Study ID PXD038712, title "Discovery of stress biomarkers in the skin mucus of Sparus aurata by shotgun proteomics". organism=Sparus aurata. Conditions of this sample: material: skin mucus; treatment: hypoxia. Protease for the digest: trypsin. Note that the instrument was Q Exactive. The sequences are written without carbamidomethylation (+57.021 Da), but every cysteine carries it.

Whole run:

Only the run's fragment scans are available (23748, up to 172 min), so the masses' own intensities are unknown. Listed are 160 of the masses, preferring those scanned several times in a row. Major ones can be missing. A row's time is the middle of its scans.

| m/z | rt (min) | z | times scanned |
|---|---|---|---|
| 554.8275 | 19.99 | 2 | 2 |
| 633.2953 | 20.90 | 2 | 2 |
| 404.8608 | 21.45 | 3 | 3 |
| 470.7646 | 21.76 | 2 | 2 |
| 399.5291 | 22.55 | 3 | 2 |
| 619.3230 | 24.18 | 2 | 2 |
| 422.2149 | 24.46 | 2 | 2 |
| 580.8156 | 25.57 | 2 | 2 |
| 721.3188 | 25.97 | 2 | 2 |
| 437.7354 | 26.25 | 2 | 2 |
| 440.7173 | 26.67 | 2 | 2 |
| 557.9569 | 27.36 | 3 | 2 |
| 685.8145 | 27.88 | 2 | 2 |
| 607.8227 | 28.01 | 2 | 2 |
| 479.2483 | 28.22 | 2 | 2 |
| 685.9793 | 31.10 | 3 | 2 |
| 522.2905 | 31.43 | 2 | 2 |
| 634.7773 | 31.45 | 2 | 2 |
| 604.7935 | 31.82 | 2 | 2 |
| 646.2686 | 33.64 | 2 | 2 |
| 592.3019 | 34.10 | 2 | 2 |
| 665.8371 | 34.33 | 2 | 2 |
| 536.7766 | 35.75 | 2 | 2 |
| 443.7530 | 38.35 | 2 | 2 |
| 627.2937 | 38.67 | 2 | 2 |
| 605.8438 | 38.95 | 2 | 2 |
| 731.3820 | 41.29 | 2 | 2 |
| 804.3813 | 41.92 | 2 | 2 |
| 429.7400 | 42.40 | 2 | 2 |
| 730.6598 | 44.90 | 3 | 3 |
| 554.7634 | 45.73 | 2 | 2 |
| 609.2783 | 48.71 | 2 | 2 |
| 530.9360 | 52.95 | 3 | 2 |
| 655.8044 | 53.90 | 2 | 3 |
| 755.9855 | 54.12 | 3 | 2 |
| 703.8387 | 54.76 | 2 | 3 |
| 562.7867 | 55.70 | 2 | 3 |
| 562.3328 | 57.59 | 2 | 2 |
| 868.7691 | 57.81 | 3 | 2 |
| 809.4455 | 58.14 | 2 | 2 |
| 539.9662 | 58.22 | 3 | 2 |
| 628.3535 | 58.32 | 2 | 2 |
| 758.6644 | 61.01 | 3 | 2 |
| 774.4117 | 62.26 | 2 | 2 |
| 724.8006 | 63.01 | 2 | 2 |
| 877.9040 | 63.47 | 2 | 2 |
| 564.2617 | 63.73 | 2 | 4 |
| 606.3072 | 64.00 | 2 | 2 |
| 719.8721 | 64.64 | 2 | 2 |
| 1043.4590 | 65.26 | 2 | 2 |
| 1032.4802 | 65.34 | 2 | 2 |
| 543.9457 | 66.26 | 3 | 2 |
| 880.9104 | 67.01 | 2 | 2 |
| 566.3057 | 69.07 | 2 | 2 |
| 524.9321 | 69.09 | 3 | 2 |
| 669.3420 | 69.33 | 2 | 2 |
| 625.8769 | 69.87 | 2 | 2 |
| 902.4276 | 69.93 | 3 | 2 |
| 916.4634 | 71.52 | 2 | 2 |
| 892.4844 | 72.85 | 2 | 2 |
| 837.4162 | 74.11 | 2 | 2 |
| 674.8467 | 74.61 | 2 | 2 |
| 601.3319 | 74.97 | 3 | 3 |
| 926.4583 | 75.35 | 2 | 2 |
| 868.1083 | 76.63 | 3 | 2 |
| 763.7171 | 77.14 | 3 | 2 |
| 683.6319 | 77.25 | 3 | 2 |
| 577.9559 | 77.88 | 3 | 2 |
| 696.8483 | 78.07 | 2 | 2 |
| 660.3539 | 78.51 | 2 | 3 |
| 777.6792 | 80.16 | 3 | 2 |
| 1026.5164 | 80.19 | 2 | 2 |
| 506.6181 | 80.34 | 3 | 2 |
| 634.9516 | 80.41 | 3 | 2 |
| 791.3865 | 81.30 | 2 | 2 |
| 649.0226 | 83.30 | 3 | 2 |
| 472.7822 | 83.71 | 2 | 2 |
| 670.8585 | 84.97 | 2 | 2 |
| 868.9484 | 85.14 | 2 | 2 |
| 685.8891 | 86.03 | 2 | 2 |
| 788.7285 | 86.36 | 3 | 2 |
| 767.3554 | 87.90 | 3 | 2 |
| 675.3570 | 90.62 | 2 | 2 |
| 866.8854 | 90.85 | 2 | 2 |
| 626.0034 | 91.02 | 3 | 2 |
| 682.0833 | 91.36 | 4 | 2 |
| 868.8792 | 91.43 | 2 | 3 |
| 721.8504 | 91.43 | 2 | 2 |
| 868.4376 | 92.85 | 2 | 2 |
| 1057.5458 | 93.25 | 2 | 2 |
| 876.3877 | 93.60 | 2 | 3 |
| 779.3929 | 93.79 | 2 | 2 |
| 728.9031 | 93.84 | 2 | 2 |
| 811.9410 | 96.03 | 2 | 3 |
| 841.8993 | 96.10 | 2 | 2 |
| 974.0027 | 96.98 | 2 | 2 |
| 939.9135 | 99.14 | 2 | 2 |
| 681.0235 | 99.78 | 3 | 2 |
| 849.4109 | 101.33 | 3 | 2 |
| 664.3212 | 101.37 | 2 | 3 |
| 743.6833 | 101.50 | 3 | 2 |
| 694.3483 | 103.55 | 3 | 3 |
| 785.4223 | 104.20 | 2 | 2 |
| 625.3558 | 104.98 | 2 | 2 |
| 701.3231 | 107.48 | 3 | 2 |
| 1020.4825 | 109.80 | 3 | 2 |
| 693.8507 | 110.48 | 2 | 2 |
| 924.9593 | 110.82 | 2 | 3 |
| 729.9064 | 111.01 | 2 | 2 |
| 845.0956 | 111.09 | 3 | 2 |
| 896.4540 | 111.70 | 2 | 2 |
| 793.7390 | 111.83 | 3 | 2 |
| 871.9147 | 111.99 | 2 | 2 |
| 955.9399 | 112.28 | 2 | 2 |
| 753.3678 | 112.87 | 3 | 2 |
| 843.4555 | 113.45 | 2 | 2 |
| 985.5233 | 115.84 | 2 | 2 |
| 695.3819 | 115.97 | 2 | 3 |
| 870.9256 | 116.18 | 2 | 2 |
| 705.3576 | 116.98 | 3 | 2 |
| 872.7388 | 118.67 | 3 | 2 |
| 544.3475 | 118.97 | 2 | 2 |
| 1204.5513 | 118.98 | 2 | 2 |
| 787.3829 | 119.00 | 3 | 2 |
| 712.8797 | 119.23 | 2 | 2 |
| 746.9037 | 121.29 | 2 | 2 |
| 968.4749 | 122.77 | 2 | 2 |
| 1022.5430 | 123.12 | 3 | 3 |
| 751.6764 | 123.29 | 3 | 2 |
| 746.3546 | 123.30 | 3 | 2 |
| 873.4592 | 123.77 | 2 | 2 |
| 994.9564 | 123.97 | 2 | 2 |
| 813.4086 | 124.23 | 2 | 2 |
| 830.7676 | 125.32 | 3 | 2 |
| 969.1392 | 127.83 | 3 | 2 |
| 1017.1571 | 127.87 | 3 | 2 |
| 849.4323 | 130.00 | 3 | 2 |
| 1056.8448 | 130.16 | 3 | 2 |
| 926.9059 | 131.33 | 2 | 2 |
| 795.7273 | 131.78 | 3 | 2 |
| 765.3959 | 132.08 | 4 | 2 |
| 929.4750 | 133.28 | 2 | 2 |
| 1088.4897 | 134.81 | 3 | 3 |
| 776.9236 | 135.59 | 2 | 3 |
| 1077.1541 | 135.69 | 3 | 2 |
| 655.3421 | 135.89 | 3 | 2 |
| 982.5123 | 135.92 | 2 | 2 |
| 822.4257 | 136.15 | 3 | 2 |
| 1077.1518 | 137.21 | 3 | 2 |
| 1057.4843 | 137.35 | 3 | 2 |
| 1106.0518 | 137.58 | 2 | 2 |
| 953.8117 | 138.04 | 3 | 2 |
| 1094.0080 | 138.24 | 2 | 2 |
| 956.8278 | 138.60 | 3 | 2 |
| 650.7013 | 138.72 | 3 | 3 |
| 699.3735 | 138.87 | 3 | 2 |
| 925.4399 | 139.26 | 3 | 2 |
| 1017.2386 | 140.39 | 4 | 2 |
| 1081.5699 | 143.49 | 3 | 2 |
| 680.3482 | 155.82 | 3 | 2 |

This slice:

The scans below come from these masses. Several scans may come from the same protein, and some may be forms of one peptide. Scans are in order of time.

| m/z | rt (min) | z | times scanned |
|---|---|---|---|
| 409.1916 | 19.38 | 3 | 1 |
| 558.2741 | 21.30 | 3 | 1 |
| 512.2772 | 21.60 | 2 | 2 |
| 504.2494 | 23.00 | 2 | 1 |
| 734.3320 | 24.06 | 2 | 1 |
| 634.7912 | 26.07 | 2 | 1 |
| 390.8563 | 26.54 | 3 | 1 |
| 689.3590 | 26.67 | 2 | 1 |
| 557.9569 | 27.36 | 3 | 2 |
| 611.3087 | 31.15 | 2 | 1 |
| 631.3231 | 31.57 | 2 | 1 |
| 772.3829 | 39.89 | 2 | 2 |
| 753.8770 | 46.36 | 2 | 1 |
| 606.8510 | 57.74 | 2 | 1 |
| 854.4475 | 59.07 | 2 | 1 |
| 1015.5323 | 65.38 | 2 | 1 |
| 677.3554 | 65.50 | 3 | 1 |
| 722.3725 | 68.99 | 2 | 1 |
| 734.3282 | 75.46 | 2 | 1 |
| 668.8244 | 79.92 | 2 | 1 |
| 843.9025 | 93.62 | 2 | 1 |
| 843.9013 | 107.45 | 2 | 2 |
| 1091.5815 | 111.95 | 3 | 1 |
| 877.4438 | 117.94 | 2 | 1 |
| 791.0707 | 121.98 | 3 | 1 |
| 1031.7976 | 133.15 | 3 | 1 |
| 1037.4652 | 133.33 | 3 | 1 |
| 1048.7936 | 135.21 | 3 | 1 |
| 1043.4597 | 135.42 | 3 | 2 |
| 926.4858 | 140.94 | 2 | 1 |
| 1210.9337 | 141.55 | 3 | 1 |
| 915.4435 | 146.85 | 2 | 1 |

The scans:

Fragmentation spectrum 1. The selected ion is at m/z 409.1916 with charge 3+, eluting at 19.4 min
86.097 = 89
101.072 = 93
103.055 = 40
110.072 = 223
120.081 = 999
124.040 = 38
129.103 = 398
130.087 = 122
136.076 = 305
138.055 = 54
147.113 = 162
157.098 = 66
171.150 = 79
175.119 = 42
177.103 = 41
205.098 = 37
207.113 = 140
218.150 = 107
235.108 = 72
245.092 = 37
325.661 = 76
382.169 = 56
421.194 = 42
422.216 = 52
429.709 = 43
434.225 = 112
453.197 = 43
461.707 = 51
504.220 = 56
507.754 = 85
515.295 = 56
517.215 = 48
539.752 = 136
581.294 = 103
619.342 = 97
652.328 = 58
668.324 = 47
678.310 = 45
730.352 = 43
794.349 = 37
Top hit: FGVQNDRM(+15.99)DK
Posterior probability: 0.99
Other contenders: none
From: Cortactin (CTTN, A0A671XRS5)
Peak identities: y(1) = 147.11, y(6) = 794.35, y(7)(2+) = 461.71, y(9)(2+) = 539.75, b(2) = 205.10, y(1)-H2O = 129.10, y(1)-NH3 = 130.09, y(6)-CH4SO = 730.35, y(7)-CH4SO(2+) = 429.71, y(7)-NH3(2+) = 453.20, y(9)-CH4SO(2+) = 507.75, a(2) = 177.10, Q immonium = 101.07, F immonium = 120.08

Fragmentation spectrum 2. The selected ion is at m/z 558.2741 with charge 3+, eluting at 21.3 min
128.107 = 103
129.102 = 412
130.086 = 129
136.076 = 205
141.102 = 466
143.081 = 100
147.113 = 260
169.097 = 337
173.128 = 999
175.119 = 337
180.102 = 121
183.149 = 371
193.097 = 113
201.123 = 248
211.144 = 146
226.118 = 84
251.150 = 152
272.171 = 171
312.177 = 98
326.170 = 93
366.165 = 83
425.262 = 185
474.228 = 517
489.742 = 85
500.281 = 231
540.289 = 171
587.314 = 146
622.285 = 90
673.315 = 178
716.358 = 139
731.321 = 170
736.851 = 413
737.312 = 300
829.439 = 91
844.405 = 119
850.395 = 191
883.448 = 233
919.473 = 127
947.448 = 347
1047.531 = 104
Top hit: TVSGSGHQEHIDIHR
Posterior probability: 0.99
Other contenders: none
From: Cortactin (CTTN, A0A671XRS5)
Peak identities: y(1) = 175.12, y(2) = 312.18, y(3) = 425.26, y(4) = 540.29, y(7) = 919.47, y(8) = 1047.53, y(13)(2+) = 736.85, b(2) = 201.12, a(2) = 173.13
Likely interfering peptide: AAQAHHDIIESPGAAGK, charge 3, m/z 558.29; its peaks: b(2) = 143.08, y(1) = 147.11, y(6) = 500.28, y(7) = 587.31, y(8) = 716.36, b(7) = 731.32, y(9) = 829.44, b(8) = 844.41

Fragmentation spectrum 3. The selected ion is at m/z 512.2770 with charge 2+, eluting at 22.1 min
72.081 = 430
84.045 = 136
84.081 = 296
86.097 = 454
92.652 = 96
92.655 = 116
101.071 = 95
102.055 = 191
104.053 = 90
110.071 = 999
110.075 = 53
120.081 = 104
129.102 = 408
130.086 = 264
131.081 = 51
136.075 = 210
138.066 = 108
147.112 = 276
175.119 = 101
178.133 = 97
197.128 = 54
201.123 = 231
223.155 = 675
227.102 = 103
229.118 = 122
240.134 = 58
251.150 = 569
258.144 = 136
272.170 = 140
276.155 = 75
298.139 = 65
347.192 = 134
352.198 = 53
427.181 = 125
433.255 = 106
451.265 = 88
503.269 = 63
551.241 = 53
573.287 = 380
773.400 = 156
Top hit: HLTVPEAEK
Posterior probability: 0.99
Other contenders: none
From: Serotransferrin (Tf, F2YLA1)
Peak identities: y(1) = 147.11, y(2) = 276.16, y(3) = 347.19, y(5) = 573.29, y(7) = 773.40, b(2) = 251.15, b(3) = 352.20, b(4) = 451.27, y(1)-H2O = 129.10, y(1)-NH3 = 130.09, y(2)-H2O = 258.14, b(4)-H2O = 433.26, a(2) = 223.16, prec-H2O(2+) = 503.27, int VP = 197.13, int TV = 201.12, int PE = 227.10, int PEA = 298.14, int PEAE = 427.18, V immonium = 72.08, E-H2O immonium = 84.05, K-NH3 immonium = 84.08, L/I immonium = 86.10, E immonium = 102.06, H immonium = 110.07

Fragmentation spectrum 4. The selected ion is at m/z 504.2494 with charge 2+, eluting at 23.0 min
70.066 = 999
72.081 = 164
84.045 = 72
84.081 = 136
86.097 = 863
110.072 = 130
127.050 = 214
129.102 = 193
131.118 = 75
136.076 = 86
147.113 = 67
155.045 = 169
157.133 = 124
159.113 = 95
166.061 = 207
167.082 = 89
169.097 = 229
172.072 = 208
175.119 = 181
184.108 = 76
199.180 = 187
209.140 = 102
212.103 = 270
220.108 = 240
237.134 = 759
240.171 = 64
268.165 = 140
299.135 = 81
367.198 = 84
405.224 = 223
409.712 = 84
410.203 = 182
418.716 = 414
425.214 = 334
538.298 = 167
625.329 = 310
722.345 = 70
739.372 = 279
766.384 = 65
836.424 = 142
Top hit: GNPNSLSYR
Posterior probability: 0.99
Other contenders: none
From: inorganic diphosphatase (PPA1, A0A671XX14)
Peak identities: y(1) = 175.12, y(3) = 425.21, y(4) = 538.30, y(5) = 625.33, y(6) = 739.37, y(7) = 836.42, y(7)(2+) = 418.72, b(2) = 172.07, y(6)-NH3 = 722.35, y(7)-H2O(2+) = 409.71, y(7)-NH3(2+) = 410.20, b(2)-NH3 = 155.05, int NP-CO = 184.11, int NP = 212.10, int PNS = 299.14, P immonium = 70.07, L/I immonium = 86.10, Y immonium = 136.08

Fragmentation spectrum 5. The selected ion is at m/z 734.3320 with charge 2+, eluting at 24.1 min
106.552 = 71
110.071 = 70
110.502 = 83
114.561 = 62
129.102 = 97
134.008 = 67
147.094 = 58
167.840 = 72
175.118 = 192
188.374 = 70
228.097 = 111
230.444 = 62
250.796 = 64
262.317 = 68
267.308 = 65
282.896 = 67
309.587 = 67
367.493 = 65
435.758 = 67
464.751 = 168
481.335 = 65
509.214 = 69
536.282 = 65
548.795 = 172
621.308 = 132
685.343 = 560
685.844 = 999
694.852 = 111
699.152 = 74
Top hit: unidentified

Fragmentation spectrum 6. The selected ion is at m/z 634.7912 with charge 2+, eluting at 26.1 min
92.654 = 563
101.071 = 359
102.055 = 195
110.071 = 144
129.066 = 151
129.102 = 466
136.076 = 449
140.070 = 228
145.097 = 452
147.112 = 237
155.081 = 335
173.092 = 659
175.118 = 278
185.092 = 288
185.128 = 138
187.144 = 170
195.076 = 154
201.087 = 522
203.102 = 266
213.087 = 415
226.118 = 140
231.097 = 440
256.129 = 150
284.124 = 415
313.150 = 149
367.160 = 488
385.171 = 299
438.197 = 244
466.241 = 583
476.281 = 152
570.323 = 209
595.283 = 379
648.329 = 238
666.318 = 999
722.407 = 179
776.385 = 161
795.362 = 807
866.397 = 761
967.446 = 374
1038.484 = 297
Top hit: ETATAEAEGAYR
Posterior probability: 0.99
Other contenders: none
From: Connector enhancer of kinase suppressor of Ras 1 (cnksr1, A0A671VAN0)
Peak identities: y(1) = 175.12, y(4) = 466.24, y(5) = 595.28, y(6) = 666.32, y(7) = 795.36, y(8) = 866.40, y(9) = 967.45, y(10) = 1038.48, b(2) = 231.10, b(2)-H2O = 213.09, b(3)-H2O = 284.12, b(4)-H2O = 385.17, a(1) = 102.06, a(2) = 203.10, int GA-CO = 101.07, int GA = 129.07, int TA-CO = 145.10, int TA-H2O = 155.08, int TA = 173.09, int AE = 201.09, Y immonium = 136.08

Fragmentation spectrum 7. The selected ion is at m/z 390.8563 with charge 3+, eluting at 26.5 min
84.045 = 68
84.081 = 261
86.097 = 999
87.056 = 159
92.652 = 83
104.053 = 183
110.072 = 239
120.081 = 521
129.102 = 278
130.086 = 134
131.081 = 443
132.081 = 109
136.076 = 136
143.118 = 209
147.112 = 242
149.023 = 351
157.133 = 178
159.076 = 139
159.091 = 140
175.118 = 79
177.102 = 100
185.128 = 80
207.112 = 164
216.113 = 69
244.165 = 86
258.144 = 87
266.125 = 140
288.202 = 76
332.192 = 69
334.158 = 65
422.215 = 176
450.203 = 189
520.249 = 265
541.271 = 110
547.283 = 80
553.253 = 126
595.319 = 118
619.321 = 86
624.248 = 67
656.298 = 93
Top hit: SALGWDHQEK
Posterior probability: 0.99
Other contenders: none
From: Cortactin (CTTN, A0A671XRS5)
Peak identities: y(1) = 147.11, y(4) = 541.27, y(5) = 656.30, y(7)(2+) = 450.20, b(2) = 159.08, y(1)-H2O = 129.10, y(1)-NH3 = 130.09, y(2)-H2O = 258.14, a(2) = 131.08, a(3) = 244.17, int AL-CO = 157.13, int AL = 185.13, int HQ = 266.13, E-H2O immonium = 84.05, K-NH3 immonium = 84.08, L/I immonium = 86.10, H immonium = 110.07, W immonium = 159.09

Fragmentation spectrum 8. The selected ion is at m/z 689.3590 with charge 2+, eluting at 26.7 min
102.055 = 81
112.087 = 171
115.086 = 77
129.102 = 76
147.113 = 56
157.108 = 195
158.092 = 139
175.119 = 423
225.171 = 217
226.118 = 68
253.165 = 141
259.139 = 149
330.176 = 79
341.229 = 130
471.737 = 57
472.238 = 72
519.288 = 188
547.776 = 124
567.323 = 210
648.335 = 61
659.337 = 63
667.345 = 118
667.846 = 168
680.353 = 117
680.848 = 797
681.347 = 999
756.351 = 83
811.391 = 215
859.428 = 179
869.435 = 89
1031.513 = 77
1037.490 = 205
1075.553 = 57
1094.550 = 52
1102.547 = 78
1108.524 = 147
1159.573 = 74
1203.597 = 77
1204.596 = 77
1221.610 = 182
Top hit: RLAPEYETAATR
Posterior probability: 0.99
Other contenders: none
From: Protein disulfide-isomerase (PDIA3, A0A671XUZ4)
Peak identities: y(1) = 175.12, y(5) = 519.29, y(6) = 648.34, y(7) = 811.39, y(9) = 1037.49, y(10) = 1108.52, y(11) = 1221.61, b(3) = 341.23, b(5) = 567.32, b(7) = 859.43, b(9) = 1031.51, b(10) = 1102.55, b(11) = 1203.60, y(1)-H2O = 157.11, y(1)-NH3 = 158.09, y(2)-NH3 = 259.14, y(3)-NH3 = 330.18, b(2)-NH3 = 253.17, b(8)-H2O(2+) = 471.74, prec-H2O(2+) = 680.35, prec-NH3(2+) = 680.85, E immonium = 102.06, R-NH3 immonium = 112.09, prec-NH3(2+) isotope = 681.35, b(11) isotope = 1204.60

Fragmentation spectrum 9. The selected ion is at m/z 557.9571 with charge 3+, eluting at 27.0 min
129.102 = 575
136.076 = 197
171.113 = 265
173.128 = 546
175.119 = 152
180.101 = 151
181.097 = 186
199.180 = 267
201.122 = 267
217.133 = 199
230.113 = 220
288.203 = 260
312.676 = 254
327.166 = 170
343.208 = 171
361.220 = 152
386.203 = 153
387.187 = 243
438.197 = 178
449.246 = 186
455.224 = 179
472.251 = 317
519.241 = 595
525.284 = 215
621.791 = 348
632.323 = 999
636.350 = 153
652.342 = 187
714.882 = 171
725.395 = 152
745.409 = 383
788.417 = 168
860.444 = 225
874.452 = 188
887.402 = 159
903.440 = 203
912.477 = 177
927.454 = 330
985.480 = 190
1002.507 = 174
Top hit: KNTQPTQEIIDQEK
Posterior probability: 0.90
Other contenders: none
From: Thymosin beta (tmsb1, A0A671W855)
Peak identities: y(4) = 519.24, y(5) = 632.32, y(6) = 745.41, y(7) = 874.45, y(8) = 1002.51, b(4) = 472.25, b(8) = 927.45, y(1)-H2O = 129.10, y(3)-H2O = 386.20, y(3)-NH3 = 387.19, y(8)-NH3 = 985.48, b(3)-NH3 = 327.17, b(4)-NH3 = 455.22, b(6)-H2O = 652.34

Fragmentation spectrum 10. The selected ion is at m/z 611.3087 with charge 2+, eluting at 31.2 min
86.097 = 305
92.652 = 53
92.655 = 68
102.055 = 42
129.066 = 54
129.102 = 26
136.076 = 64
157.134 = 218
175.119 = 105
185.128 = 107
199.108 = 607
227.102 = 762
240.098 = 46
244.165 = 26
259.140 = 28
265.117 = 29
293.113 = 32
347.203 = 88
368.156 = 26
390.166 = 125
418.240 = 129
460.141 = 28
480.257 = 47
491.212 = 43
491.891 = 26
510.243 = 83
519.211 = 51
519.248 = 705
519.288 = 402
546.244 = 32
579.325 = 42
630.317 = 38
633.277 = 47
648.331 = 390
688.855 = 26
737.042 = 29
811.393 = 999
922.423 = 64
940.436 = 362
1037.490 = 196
Relative to scan 8, this peptide measures about 156.10 Da lighter. Shared peaks include scan 8's y(1), y(5), y(6), y(7) and y(9). Shifted by that mass: that scan's b(3) to 185.13 (b(2) here).
Top hit: LAPEYETAATR
Posterior probability: 0.99
Other contenders: none
From: Protein disulfide-isomerase (PDIA3, A0A671XUZ4)
Peak identities: y(1) = 175.12, y(3) = 347.20, y(4) = 418.24, y(5) = 519.29, y(6) = 648.33, y(7) = 811.39, y(8) = 940.44, y(9) = 1037.49, y(9)(2+) = 519.25, b(2) = 185.13, y(2)-NH3 = 259.14, y(6)-H2O = 630.32, y(8)-H2O = 922.42, y(9)-H2O(2+) = 510.24, a(2) = 157.13, int PE-CO = 199.11, int PE = 227.10, int EY-CO = 265.12, int EY = 293.11, int PEY = 390.17, int PEYE = 519.21, L/I immonium = 86.10, E immonium = 102.06, Y immonium = 136.08

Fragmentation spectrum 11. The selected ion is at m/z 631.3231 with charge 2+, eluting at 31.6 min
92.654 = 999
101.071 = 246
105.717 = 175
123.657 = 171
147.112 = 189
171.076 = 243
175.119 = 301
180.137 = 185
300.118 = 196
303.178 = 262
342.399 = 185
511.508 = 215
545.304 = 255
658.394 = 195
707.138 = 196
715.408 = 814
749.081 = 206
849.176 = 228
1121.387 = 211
Top hit: STETQGLIEQR
Posterior probability: 0.99
Other contenders: none
From: Golgin A2 (GOLGA2, A0A671V0P9)
Peak identities: y(1) = 175.12, y(2) = 303.18, y(4) = 545.30, y(5) = 658.39, y(6) = 715.41, b(2)-H2O = 171.08, b(3)-H2O = 300.12, Q immonium = 101.07

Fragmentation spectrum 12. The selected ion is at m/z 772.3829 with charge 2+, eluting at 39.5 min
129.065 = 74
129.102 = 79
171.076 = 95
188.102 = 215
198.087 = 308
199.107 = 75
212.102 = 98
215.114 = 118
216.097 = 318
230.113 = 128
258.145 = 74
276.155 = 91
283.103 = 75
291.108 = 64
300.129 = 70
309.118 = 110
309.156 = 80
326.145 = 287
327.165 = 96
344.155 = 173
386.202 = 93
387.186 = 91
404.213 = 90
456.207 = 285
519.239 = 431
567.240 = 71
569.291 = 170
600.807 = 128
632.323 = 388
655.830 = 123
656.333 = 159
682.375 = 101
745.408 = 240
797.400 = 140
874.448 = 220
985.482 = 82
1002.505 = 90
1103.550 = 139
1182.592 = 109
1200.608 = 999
Against scan 9, this peptide measures about 128.10 Da lighter. The peaks in common include that scan's y(4), y(5), y(6), y(7) and y(8). Shifted by that mass: that scan's b(4) to 344.16 (b(3) here).
Top hit: NTQPTQEIIDQEK
Posterior probability: 0.99
Other contenders: none
From: Thymosin beta (tmsb1, A0A671W855)
Peak identities: y(2) = 276.16, y(3) = 404.21, y(4) = 519.24, y(5) = 632.32, y(6) = 745.41, y(7) = 874.45, y(8) = 1002.51, y(9) = 1103.55, y(10) = 1200.61, y(10)(2+) = 600.81, b(2) = 216.10, b(3) = 344.16, y(1)-H2O = 129.10, y(2)-H2O = 258.15, y(3)-H2O = 386.20, y(3)-NH3 = 387.19, y(8)-NH3 = 985.48, y(10)-H2O = 1182.59, y(11)-H2O(2+) = 655.83, b(2)-H2O = 198.09, b(3)-H2O = 326.15, a(2) = 188.10, int PT = 199.11, int TQ-H2O = 212.10, int TQ = 230.11, int TQP-H2O = 309.16, int TQP = 327.17, int PTQE = 456.21, int PTQEI = 569.29, int PTQEII = 682.38, y(11)-H2O(2+) isotope = 656.33

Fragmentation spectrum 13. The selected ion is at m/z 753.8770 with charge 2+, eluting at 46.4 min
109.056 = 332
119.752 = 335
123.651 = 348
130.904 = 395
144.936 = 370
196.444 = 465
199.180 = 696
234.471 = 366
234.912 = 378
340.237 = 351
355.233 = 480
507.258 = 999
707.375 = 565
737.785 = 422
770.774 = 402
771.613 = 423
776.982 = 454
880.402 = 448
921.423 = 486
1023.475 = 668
Top hit: LIQESNDSITQMK
Posterior probability: 0.90
Other contenders: none
From: DH domain-containing protein (A0A671WHW8)
Peak identities: y(4) = 507.26, y(6) = 707.38, y(9) = 1023.48, b(3) = 355.23, a(2) = 199.18

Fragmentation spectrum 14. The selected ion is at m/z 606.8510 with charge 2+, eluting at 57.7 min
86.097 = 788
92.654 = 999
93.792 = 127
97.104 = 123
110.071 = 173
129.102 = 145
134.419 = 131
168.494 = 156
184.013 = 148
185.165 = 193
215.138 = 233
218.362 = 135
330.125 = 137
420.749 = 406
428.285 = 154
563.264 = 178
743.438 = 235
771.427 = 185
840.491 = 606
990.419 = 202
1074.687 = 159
Top hit: LTGTPPASLISR
Posterior probability: 0.90
Other contenders: none
From: mitogen-activated protein kinase (mapk14b, A0A671WKI9)
Peak identities: y(7) = 743.44, y(8) = 840.49, y(8)(2+) = 420.75, b(2) = 215.14, L/I immonium = 86.10

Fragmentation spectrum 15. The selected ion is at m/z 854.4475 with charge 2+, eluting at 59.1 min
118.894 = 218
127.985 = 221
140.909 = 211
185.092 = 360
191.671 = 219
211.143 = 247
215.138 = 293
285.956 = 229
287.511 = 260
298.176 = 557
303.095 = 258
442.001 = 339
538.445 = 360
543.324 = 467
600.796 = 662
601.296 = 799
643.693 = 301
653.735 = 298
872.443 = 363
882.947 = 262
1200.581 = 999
Top hit: SPLPLPGSSPSPATTGNK
Posterior probability: 0.60
Other contenders: none
From: La ribonucleoprotein 1, translational regulator (LARP1, A0A671Y6Q2), if the peptide is right
Peak identities: y(9) = 872.44, y(13) = 1200.58, y(13)(2+) = 600.80, b(2) = 185.09, b(3) = 298.18, y(13)(2+) isotope = 601.30

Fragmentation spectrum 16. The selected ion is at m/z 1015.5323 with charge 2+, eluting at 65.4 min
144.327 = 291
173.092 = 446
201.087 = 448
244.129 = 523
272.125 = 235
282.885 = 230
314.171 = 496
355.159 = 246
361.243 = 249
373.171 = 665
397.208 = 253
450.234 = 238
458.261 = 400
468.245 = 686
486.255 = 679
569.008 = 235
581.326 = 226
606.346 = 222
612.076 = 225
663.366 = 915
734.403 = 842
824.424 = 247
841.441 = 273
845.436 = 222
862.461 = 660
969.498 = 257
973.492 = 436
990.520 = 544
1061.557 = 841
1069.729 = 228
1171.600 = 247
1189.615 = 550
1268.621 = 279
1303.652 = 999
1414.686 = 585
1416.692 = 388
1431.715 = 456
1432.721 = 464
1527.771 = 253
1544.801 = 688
Top hit: TAAELLQNQAQQAGGSTTLK
Posterior probability: 0.99
Other contenders: none
From: NFKB repressing factor (NKRF, A0A671X553)
Peak identities: y(3) = 361.24, y(6) = 606.35, y(7) = 663.37, y(8) = 734.40, y(9) = 862.46, y(10) = 990.52, y(11) = 1061.56, y(12) = 1189.62, y(13) = 1303.65, y(14) = 1431.72, y(15) = 1544.80, b(2) = 173.09, b(3) = 244.13, b(4) = 373.17, b(5) = 486.26, b(8) = 841.44, b(9) = 969.50, y(9)-NH3 = 845.44, y(10)-NH3 = 973.49, y(12)-H2O = 1171.60, y(14)-NH3 = 1414.69, y(15)-NH3 = 1527.77, b(4)-H2O = 355.16, b(5)-H2O = 468.25, b(6)-H2O = 581.33, a(5) = 458.26, int AE = 201.09, int AAE = 272.13, int AEL = 314.17, y(14) isotope = 1432.72

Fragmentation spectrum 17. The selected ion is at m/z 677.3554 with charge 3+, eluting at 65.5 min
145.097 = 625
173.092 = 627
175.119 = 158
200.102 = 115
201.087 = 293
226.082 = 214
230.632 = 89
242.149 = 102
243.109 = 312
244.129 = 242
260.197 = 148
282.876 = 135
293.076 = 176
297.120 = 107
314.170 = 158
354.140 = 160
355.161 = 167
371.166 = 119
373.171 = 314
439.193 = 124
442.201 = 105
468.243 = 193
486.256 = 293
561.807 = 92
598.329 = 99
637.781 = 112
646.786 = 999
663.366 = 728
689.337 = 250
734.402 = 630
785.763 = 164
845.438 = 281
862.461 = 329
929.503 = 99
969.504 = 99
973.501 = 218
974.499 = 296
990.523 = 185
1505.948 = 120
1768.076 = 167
The same neutral mass as scan 16, in a different charge state and at about the same time. Recurring here: scan 16's b(3), b(4), b(5), b(9), y(7), y(8), y(9) and y(10).
Top hit: TAAELLQNQAQQAGGSTTLK
Posterior probability: 0.99
Other contenders: none
From: NFKB repressing factor (NKRF, A0A671X553)
Peak identities: y(2) = 260.20, y(7) = 663.37, y(8) = 734.40, y(9) = 862.46, y(10) = 990.52, b(2) = 173.09, b(3) = 244.13, b(4) = 373.17, b(5) = 486.26, b(9) = 969.50, y(9)-NH3 = 845.44, y(10)-NH3 = 973.50, b(4)-H2O = 355.16, b(5)-H2O = 468.24, a(2) = 145.10, int QA = 200.10, int AE = 201.09, int LQ = 242.15, int QN = 243.11, int AEL = 314.17, int QNQ = 371.17, int QNQA = 442.20

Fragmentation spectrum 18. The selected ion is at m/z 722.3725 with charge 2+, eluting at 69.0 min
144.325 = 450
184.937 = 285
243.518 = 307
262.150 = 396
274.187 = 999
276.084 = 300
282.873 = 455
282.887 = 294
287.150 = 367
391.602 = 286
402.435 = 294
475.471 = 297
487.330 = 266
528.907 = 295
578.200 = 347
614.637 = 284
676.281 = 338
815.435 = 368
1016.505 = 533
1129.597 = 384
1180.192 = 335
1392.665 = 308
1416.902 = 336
Top hit: QWLNSGQIQDVR
Posterior probability: 0.90
Other contenders: none
From: Protein phosphatase 1 regulatory subunit (PPP1R12A, A0A671XEX0)
Peak identities: y(2) = 274.19, y(7) = 815.44, y(9) = 1016.51, y(10) = 1129.60, a(2) = 287.15

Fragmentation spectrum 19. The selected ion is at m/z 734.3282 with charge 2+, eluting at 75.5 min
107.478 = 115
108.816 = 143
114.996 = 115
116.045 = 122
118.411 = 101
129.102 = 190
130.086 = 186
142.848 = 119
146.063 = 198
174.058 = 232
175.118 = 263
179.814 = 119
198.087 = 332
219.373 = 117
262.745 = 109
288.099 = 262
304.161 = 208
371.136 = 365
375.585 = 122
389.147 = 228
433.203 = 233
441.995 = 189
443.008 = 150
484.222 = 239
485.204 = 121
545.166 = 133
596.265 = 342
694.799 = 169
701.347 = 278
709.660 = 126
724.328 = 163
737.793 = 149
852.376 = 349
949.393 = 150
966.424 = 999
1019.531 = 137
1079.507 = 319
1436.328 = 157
Top hit: (+42.01)-MNTLNQQYEER
Posterior probability: 0.99
Other contenders: none
From: Interferon-induced GTP-binding protein Mx (MX1, A0A671ULV6)
Peak identities: y(1) = 175.12, y(2) = 304.16, y(3) = 433.20, y(4) = 596.27, y(5) = 724.33, y(6) = 852.38, y(7) = 966.42, y(8) = 1079.51, b(1) = 174.06, b(2) = 288.10, b(3) = 389.15, y(7)-NH3 = 949.39, b(3)-H2O = 371.14, b(4)-H2O = 484.22, b(4)-NH3 = 485.20, a(1) = 146.06

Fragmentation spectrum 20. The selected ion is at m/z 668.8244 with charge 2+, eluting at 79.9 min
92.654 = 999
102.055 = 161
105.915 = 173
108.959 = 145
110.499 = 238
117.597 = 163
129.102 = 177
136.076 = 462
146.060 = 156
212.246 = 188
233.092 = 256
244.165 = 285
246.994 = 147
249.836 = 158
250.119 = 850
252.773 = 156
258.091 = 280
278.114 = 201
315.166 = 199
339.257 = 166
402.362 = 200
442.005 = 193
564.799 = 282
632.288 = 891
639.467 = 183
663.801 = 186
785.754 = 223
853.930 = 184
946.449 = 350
Top hit: NYINSLPCMPK
Posterior probability: 0.90
Other contenders: none
From: mitogen-activated protein kinase (mapk14b, A0A671WKI9)
Peak identities: y(2) = 244.17, y(5) = 632.29, y(8) = 946.45, b(2) = 278.11, y(1)-H2O = 129.10, a(2) = 250.12, int INS = 315.17, Y immonium = 136.08

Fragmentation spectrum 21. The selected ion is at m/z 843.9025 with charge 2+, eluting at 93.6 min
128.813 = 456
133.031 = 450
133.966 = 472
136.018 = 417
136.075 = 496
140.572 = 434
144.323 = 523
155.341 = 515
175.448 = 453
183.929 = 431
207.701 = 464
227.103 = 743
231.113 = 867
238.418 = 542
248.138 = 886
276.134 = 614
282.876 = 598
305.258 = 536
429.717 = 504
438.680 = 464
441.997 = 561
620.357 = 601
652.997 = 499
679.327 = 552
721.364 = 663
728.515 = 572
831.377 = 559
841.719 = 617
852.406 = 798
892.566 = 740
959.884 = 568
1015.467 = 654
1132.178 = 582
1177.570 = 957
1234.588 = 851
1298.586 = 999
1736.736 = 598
Top hit: QFLGPEYMGAM(+15.99)ASLR
Posterior probability: 0.90
Other contenders: none
From: Serotransferrin (Tf, F2YLA1)
Peak identities: y(7) = 721.36, y(8) = 852.41, y(9) = 1015.47, y(12) = 1298.59, b(2) = 276.13, y(11)-CH4SO = 1177.57, y(12)-CH4SO = 1234.59, a(2) = 248.14, Y immonium = 136.08

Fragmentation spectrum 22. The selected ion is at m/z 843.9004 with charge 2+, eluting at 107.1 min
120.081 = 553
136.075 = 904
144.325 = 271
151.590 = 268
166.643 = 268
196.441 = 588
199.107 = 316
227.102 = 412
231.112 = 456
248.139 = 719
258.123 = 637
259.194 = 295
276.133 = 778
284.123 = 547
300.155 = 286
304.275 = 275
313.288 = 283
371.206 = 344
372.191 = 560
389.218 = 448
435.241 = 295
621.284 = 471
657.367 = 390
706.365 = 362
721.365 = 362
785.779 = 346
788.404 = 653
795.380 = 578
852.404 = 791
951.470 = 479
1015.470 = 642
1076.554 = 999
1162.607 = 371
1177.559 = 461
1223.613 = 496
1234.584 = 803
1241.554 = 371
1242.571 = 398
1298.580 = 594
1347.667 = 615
The same precursor as scan 21, but 13 min later. Shared peaks include that scan's b(2), y(7), y(8), y(9) and y(12).
Top hit: QFLGPEYMGAM(+15.99)ASLR
Posterior probability: 0.99
Other contenders: none
From: Serotransferrin (Tf, F2YLA1)
Peak identities: y(7) = 721.37, y(8) = 852.40, y(9) = 1015.47, y(11)(2+) = 621.28, y(12) = 1298.58, b(2) = 276.13, b(3) = 389.22, y(7)-CH4SO = 657.37, y(8)-CH4SO = 788.40, y(9)-CH4SO = 951.47, y(11)-CH4SO = 1177.56, y(12)-CH4SO = 1234.58, y(13)-CH4SO = 1347.67, b(2)-H2O = 258.12, b(3)-H2O = 371.21, b(3)-NH3 = 372.19, a(2) = 248.14, int PE-CO = 199.11, int PE = 227.10, int GPE = 284.12, F immonium = 120.08, Y immonium = 136.08

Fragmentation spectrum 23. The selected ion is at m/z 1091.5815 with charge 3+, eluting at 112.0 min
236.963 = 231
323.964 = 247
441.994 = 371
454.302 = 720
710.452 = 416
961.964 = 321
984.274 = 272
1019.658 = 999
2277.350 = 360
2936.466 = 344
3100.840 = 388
Top hit: QLFVEGSPAPSAAPAAQDQGMSIPVIGAKPPIK
Posterior probability: 0.60
Other contenders: none
From: polynucleotide adenylyltransferase (PAPOLG, A0A671VLF1), if the peptide is right
Peak identities: y(4) = 454.30, y(7) = 710.45, y(10) = 1019.66

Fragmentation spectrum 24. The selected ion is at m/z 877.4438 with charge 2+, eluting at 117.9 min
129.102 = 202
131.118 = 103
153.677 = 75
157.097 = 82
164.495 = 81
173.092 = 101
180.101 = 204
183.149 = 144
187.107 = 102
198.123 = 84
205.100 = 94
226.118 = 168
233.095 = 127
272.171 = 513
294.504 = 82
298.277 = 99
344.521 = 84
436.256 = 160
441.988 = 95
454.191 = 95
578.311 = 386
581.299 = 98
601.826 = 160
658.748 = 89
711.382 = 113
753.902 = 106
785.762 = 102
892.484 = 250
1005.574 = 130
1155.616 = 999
Top hit: TMETQSALGSALQAAFK
Posterior probability: 0.90
Other contenders: none
From: SEC24 homolog A, COPII coat complex component (SEC24A, A0A671Y534)
Peak identities: y(4) = 436.26, y(9) = 892.48, y(10) = 1005.57, b(2) = 233.10, y(1)-H2O = 129.10, a(2) = 205.10

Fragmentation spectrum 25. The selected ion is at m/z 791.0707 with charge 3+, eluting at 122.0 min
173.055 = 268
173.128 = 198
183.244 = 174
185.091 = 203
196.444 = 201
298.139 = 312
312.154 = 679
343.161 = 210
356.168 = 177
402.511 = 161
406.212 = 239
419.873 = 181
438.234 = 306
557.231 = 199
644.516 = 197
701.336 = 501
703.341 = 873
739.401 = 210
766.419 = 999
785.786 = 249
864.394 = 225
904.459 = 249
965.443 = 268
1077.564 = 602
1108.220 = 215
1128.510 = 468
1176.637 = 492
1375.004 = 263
Top hit: RLGPGGLDPVDVYESLPAEMQK
Posterior probability: 0.60
Other contenders: none
From: Hsp90 co-chaperone Cdc37 (CDC37, A0A671V4U5), if the peptide is right
Peak identities: y(3) = 406.21, y(6) = 703.34, y(20)(3+) = 701.34, b(8) = 766.42, b(11) = 1077.56, b(12) = 1176.64, int PAE = 298.14, int DPV = 312.15, int GGLD = 343.16

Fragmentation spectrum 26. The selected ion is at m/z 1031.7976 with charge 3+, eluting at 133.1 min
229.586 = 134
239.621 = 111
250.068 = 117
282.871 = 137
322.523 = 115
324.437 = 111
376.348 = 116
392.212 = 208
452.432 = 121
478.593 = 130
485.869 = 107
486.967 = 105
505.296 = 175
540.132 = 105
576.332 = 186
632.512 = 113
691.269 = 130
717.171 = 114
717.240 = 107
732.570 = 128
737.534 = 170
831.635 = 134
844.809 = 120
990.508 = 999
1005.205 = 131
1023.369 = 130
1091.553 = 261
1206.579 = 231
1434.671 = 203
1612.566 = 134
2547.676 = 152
Top hit: YNNDDSLGIAFMGNFNNDTPSTEALSSAK
Posterior probability: 0.90
Other contenders: none
From: Peptidoglycan recognition protein 5 (pglyrp5, A0A671V1U8)
Peak identities: y(4) = 392.21, y(5) = 505.30, y(6) = 576.33, y(10) = 990.51, y(11) = 1091.55, y(12) = 1206.58, y(14) = 1434.67

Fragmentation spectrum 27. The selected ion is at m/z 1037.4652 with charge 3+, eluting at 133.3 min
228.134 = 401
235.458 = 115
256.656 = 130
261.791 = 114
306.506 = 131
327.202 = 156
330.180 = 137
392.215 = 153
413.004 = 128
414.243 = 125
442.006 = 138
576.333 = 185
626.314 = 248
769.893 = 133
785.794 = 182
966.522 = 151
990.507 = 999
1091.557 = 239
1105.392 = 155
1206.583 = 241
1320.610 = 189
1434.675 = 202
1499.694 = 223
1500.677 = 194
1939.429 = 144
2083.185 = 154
Top hit: YNNDDSLGIAFM(+15.99)GNFNNDTPSTEALSSAK isolated at M+1
Posterior probability: 0.85
Other contenders: none
From: Peptidoglycan recognition protein 5 (pglyrp5, A0A671V1U8)
Peak identities: y(4) = 392.22, y(6) = 576.33, y(10) = 990.51, y(11) = 1091.56, y(12) = 1206.58, y(13) = 1320.61, y(14) = 1434.68

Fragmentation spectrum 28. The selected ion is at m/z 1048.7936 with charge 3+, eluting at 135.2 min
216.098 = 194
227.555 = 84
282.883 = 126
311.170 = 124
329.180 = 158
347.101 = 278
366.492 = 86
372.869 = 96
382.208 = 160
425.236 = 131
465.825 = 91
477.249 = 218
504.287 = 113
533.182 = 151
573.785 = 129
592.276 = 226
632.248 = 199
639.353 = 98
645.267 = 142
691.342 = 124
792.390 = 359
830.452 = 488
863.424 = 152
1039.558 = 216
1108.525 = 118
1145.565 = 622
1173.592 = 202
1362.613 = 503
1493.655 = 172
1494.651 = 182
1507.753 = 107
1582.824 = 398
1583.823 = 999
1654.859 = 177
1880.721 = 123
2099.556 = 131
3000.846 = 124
Top hit: CDAWVINSM(+15.99)TESGAIMGCPNAATVDGCLK
Posterior probability: 0.85
Other contenders: none
From: Serotransferrin (Tf, F2YLA1)
Peak identities: y(4) = 477.25, y(5) = 592.28, y(6) = 691.34, y(7) = 792.39, y(8) = 863.42, y(11) = 1145.57, y(13) = 1362.61, y(14) = 1493.66, b(3) = 347.10, b(4) = 533.18, b(5) = 632.25, int SGA = 216.10, int SGAI = 329.18, y(14) isotope = 1494.65

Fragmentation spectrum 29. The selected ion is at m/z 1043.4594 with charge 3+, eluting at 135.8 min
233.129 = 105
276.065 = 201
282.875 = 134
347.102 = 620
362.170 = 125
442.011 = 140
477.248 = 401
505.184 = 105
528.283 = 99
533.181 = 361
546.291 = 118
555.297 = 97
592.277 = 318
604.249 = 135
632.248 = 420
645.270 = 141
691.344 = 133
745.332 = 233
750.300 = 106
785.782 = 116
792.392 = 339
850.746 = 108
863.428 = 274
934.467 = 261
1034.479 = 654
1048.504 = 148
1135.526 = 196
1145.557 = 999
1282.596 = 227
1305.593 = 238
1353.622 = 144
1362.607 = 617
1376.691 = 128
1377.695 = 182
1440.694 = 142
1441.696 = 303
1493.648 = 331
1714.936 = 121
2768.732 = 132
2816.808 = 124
Relative to scan 28, the neutral mass is about 16.00 Da lighter. The peaks in common include that scan's y(4), y(5), y(6), y(7), y(8), y(11), y(13) and y(14).
Top hit: CDAWVINSMTESGAIMGCPNAATVDGCLK
Posterior probability: 0.99
Other contenders: none
From: Serotransferrin (Tf, F2YLA1)
Peak identities: y(4) = 477.25, y(5) = 592.28, y(6) = 691.34, y(7) = 792.39, y(8) = 863.43, y(9) = 934.47, y(10) = 1048.50, y(11) = 1145.56, y(12) = 1305.59, y(13) = 1362.61, y(14) = 1493.65, b(2) = 276.07, b(3) = 347.10, b(4) = 533.18, b(5) = 632.25, b(6) = 745.33, a(4) = 505.18

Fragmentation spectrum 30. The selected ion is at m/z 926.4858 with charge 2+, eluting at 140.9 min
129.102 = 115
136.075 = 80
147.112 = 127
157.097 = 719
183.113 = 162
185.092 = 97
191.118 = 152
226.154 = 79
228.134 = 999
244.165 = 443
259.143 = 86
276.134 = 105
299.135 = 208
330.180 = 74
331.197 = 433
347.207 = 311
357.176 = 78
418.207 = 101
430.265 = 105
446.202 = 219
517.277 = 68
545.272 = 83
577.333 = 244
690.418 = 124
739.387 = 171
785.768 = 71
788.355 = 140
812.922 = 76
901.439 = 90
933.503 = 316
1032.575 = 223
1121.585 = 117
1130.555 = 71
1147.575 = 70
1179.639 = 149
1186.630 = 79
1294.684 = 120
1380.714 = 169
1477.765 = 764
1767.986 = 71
Top hit: VGAFPSNFVNEIFVSPK
Posterior probability: 0.99
Other contenders: none
From: SH3 domain containing 21 (sh3d21, A0A671XET6)
Peak identities: y(1) = 147.11, y(2) = 244.17, y(3) = 331.20, y(4) = 430.27, y(5) = 577.33, y(6) = 690.42, y(8) = 933.50, y(9) = 1032.58, y(10) = 1179.64, y(12) = 1380.71, y(13) = 1477.77, y(13)(2+) = 739.39, y(14)(2+) = 812.92, b(2) = 157.10, b(3) = 228.13, y(2)-H2O = 226.15, a(2) = 129.10, int PS = 185.09, int GAF = 276.13, int PSN = 299.14, int NEI = 357.18, int FPSN = 446.20, int PSNFV = 545.27

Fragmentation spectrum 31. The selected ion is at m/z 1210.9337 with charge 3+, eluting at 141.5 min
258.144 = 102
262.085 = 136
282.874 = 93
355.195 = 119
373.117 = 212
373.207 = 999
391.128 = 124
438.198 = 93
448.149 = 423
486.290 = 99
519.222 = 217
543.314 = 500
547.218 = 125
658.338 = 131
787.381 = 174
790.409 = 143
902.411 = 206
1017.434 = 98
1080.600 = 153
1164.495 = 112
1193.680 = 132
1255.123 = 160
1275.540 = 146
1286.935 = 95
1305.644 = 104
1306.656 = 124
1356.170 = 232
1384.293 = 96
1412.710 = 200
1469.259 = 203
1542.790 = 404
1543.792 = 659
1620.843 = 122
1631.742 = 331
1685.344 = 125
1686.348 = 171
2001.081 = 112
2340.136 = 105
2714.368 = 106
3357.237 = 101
Top hit: CTEGVFLLTTSPRPVLVEPLEQFDDEDGLPEK
Posterior probability: 0.99
Other contenders: none
From: Splicing factor proline/glutamine-rich (sfpq, A0A671YVS8)
Peak identities: y(3) = 373.21, y(4) = 486.29, y(5) = 543.31, y(6) = 658.34, y(7) = 787.38, y(8) = 902.41, y(9) = 1017.43, y(10) = 1164.50, y(14) = 1631.74, y(22)(2+) = 1255.12, y(23)(2+) = 1305.64, y(24)(2+) = 1356.17, y(25)(2+) = 1412.71, y(26)(2+) = 1469.26, y(27)(2+) = 1542.79, y(29)(2+) = 1620.84, y(30)(2+) = 1685.34, b(2) = 262.09, b(3) = 391.13, b(4) = 448.15, b(5) = 547.22, y(2)-H2O = 258.14, y(3)-H2O = 355.20, y(11)-NH3 = 1275.54, b(3)-H2O = 373.12, a(5) = 519.22

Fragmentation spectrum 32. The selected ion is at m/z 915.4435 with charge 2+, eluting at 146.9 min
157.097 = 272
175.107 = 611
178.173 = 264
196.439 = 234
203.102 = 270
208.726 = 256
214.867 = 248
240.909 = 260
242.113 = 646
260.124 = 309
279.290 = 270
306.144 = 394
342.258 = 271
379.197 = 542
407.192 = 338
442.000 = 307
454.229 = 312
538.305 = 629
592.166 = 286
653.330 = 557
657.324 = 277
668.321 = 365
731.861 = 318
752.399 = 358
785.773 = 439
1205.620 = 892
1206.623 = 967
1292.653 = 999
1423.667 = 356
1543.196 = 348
Top hit: TTGFMSPENLVDFLMK
Posterior probability: 0.99
Other contenders: none
From: Phosphoinositide phospholipase C (PLCD1, A0A671Y6Q8)
Peak identities: y(4) = 538.31, y(5) = 653.33, y(6) = 752.40, y(10) = 1205.62, y(11) = 1292.65, b(2) = 203.10, b(3) = 260.12, b(4) = 407.19, b(3)-H2O = 242.11, a(2) = 175.11, a(4) = 379.20, int TGF = 306.14, int PENL = 454.23, int PENLVD = 668.32, y(10) isotope = 1206.62

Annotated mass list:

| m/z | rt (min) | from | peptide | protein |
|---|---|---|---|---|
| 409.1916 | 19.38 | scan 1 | FGVQNDRM(+15.99)DK | CTTN |
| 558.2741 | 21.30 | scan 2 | TVSGSGHQEHIDIHR | CTTN |
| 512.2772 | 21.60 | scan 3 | HLTVPEAEK | Serotransferrin (F2YLA1) |
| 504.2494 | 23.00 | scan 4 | GNPNSLSYR | PPA1 |
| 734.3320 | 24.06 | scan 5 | unlabelled | - |
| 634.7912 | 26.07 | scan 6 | ETATAEAEGAYR | cnksr1 |
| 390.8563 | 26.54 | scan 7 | SALGWDHQEK | CTTN |
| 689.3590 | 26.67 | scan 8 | RLAPEYETAATR | PDIA3 |
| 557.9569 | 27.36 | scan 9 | KNTQPTQEIIDQEK | tmsb1 |
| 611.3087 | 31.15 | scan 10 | LAPEYETAATR | PDIA3 |
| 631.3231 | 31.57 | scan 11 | STETQGLIEQR | GOLGA2 |
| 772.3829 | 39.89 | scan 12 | NTQPTQEIIDQEK | tmsb1 |
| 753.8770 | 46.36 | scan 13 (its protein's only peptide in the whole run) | LIQESNDSITQMK | DH domain-containing protein (A0A671WHW8) (rests on one peptide) |
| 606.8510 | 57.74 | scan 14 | LTGTPPASLISR | mapk14b |
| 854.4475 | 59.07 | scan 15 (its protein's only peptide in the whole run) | SPLPLPGSSPSPATTGNK (uncertain) | LARP1, if the peptide is right (rests on one peptide) |
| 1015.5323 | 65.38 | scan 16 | TAAELLQNQAQQAGGSTTLK | NKRF |
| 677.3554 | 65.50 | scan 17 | TAAELLQNQAQQAGGSTTLK | NKRF |
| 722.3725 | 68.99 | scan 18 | QWLNSGQIQDVR | PPP1R12A |
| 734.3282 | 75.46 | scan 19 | (+42.01)-MNTLNQQYEER | MX1 |
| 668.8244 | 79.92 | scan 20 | NYINSLPCMPK | mapk14b |
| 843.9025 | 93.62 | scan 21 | QFLGPEYMGAM(+15.99)ASLR | Serotransferrin (F2YLA1) |
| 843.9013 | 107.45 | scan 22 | QFLGPEYMGAM(+15.99)ASLR | Serotransferrin (F2YLA1) |
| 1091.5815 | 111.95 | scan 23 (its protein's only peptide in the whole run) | QLFVEGSPAPSAAPAAQDQGMSIPVIGAKPPIK (uncertain) | PAPOLG, if the peptide is right (rests on one peptide) |
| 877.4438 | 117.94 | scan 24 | TMETQSALGSALQAAFK | SEC24A |
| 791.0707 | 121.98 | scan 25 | RLGPGGLDPVDVYESLPAEMQK (uncertain) | CDC37, if the peptide is right |
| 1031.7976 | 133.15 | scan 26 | YNNDDSLGIAFMGNFNNDTPSTEALSSAK | pglyrp5 |
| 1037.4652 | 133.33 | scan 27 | YNNDDSLGIAFM(+15.99)GNFNNDTPSTEALSSAK isolated at M+1 | pglyrp5 |
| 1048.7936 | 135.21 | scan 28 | CDAWVINSM(+15.99)TESGAIMGCPNAATVDGCLK | Serotransferrin (F2YLA1) |
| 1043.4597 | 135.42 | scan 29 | CDAWVINSMTESGAIMGCPNAATVDGCLK | Serotransferrin (F2YLA1) |
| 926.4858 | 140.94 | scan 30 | VGAFPSNFVNEIFVSPK | sh3d21 |
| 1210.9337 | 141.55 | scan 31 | CTEGVFLLTTSPRPVLVEPLEQFDDEDGLPEK | sfpq |
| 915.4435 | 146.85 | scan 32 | TTGFMSPENLVDFLMK | PLCD1 |

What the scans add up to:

- Scans 1, 2 and 7: 3 peptides of Cortactin (CTTN, A0A671XRS5). These scans cover residues 54-68, 257-266 and 321-330 of its 528 residues.
- Scans 3, 21, 22, 28 and 29: 3 peptides of Serotransferrin (Tf, F2YLA1). These scans cover residues 219-227, 353-381 and 655-669 of its 691 residues.
- Scans 8 and 10: 2 peptides of Protein disulfide-isomerase (PDIA3, A0A671XUZ4). These scans cover residues 55-66 of its 504 residues.
- Scans 9 and 12: 2 peptides of Thymosin beta (tmsb1, A0A671W855). These scans cover residues 34-47 of its 55 residues.
- Scans 14 and 20: 2 peptides of mitogen-activated protein kinase (mapk14b, A0A671WKI9). These scans cover residues 242-253 and 261-271 of its 364 residues.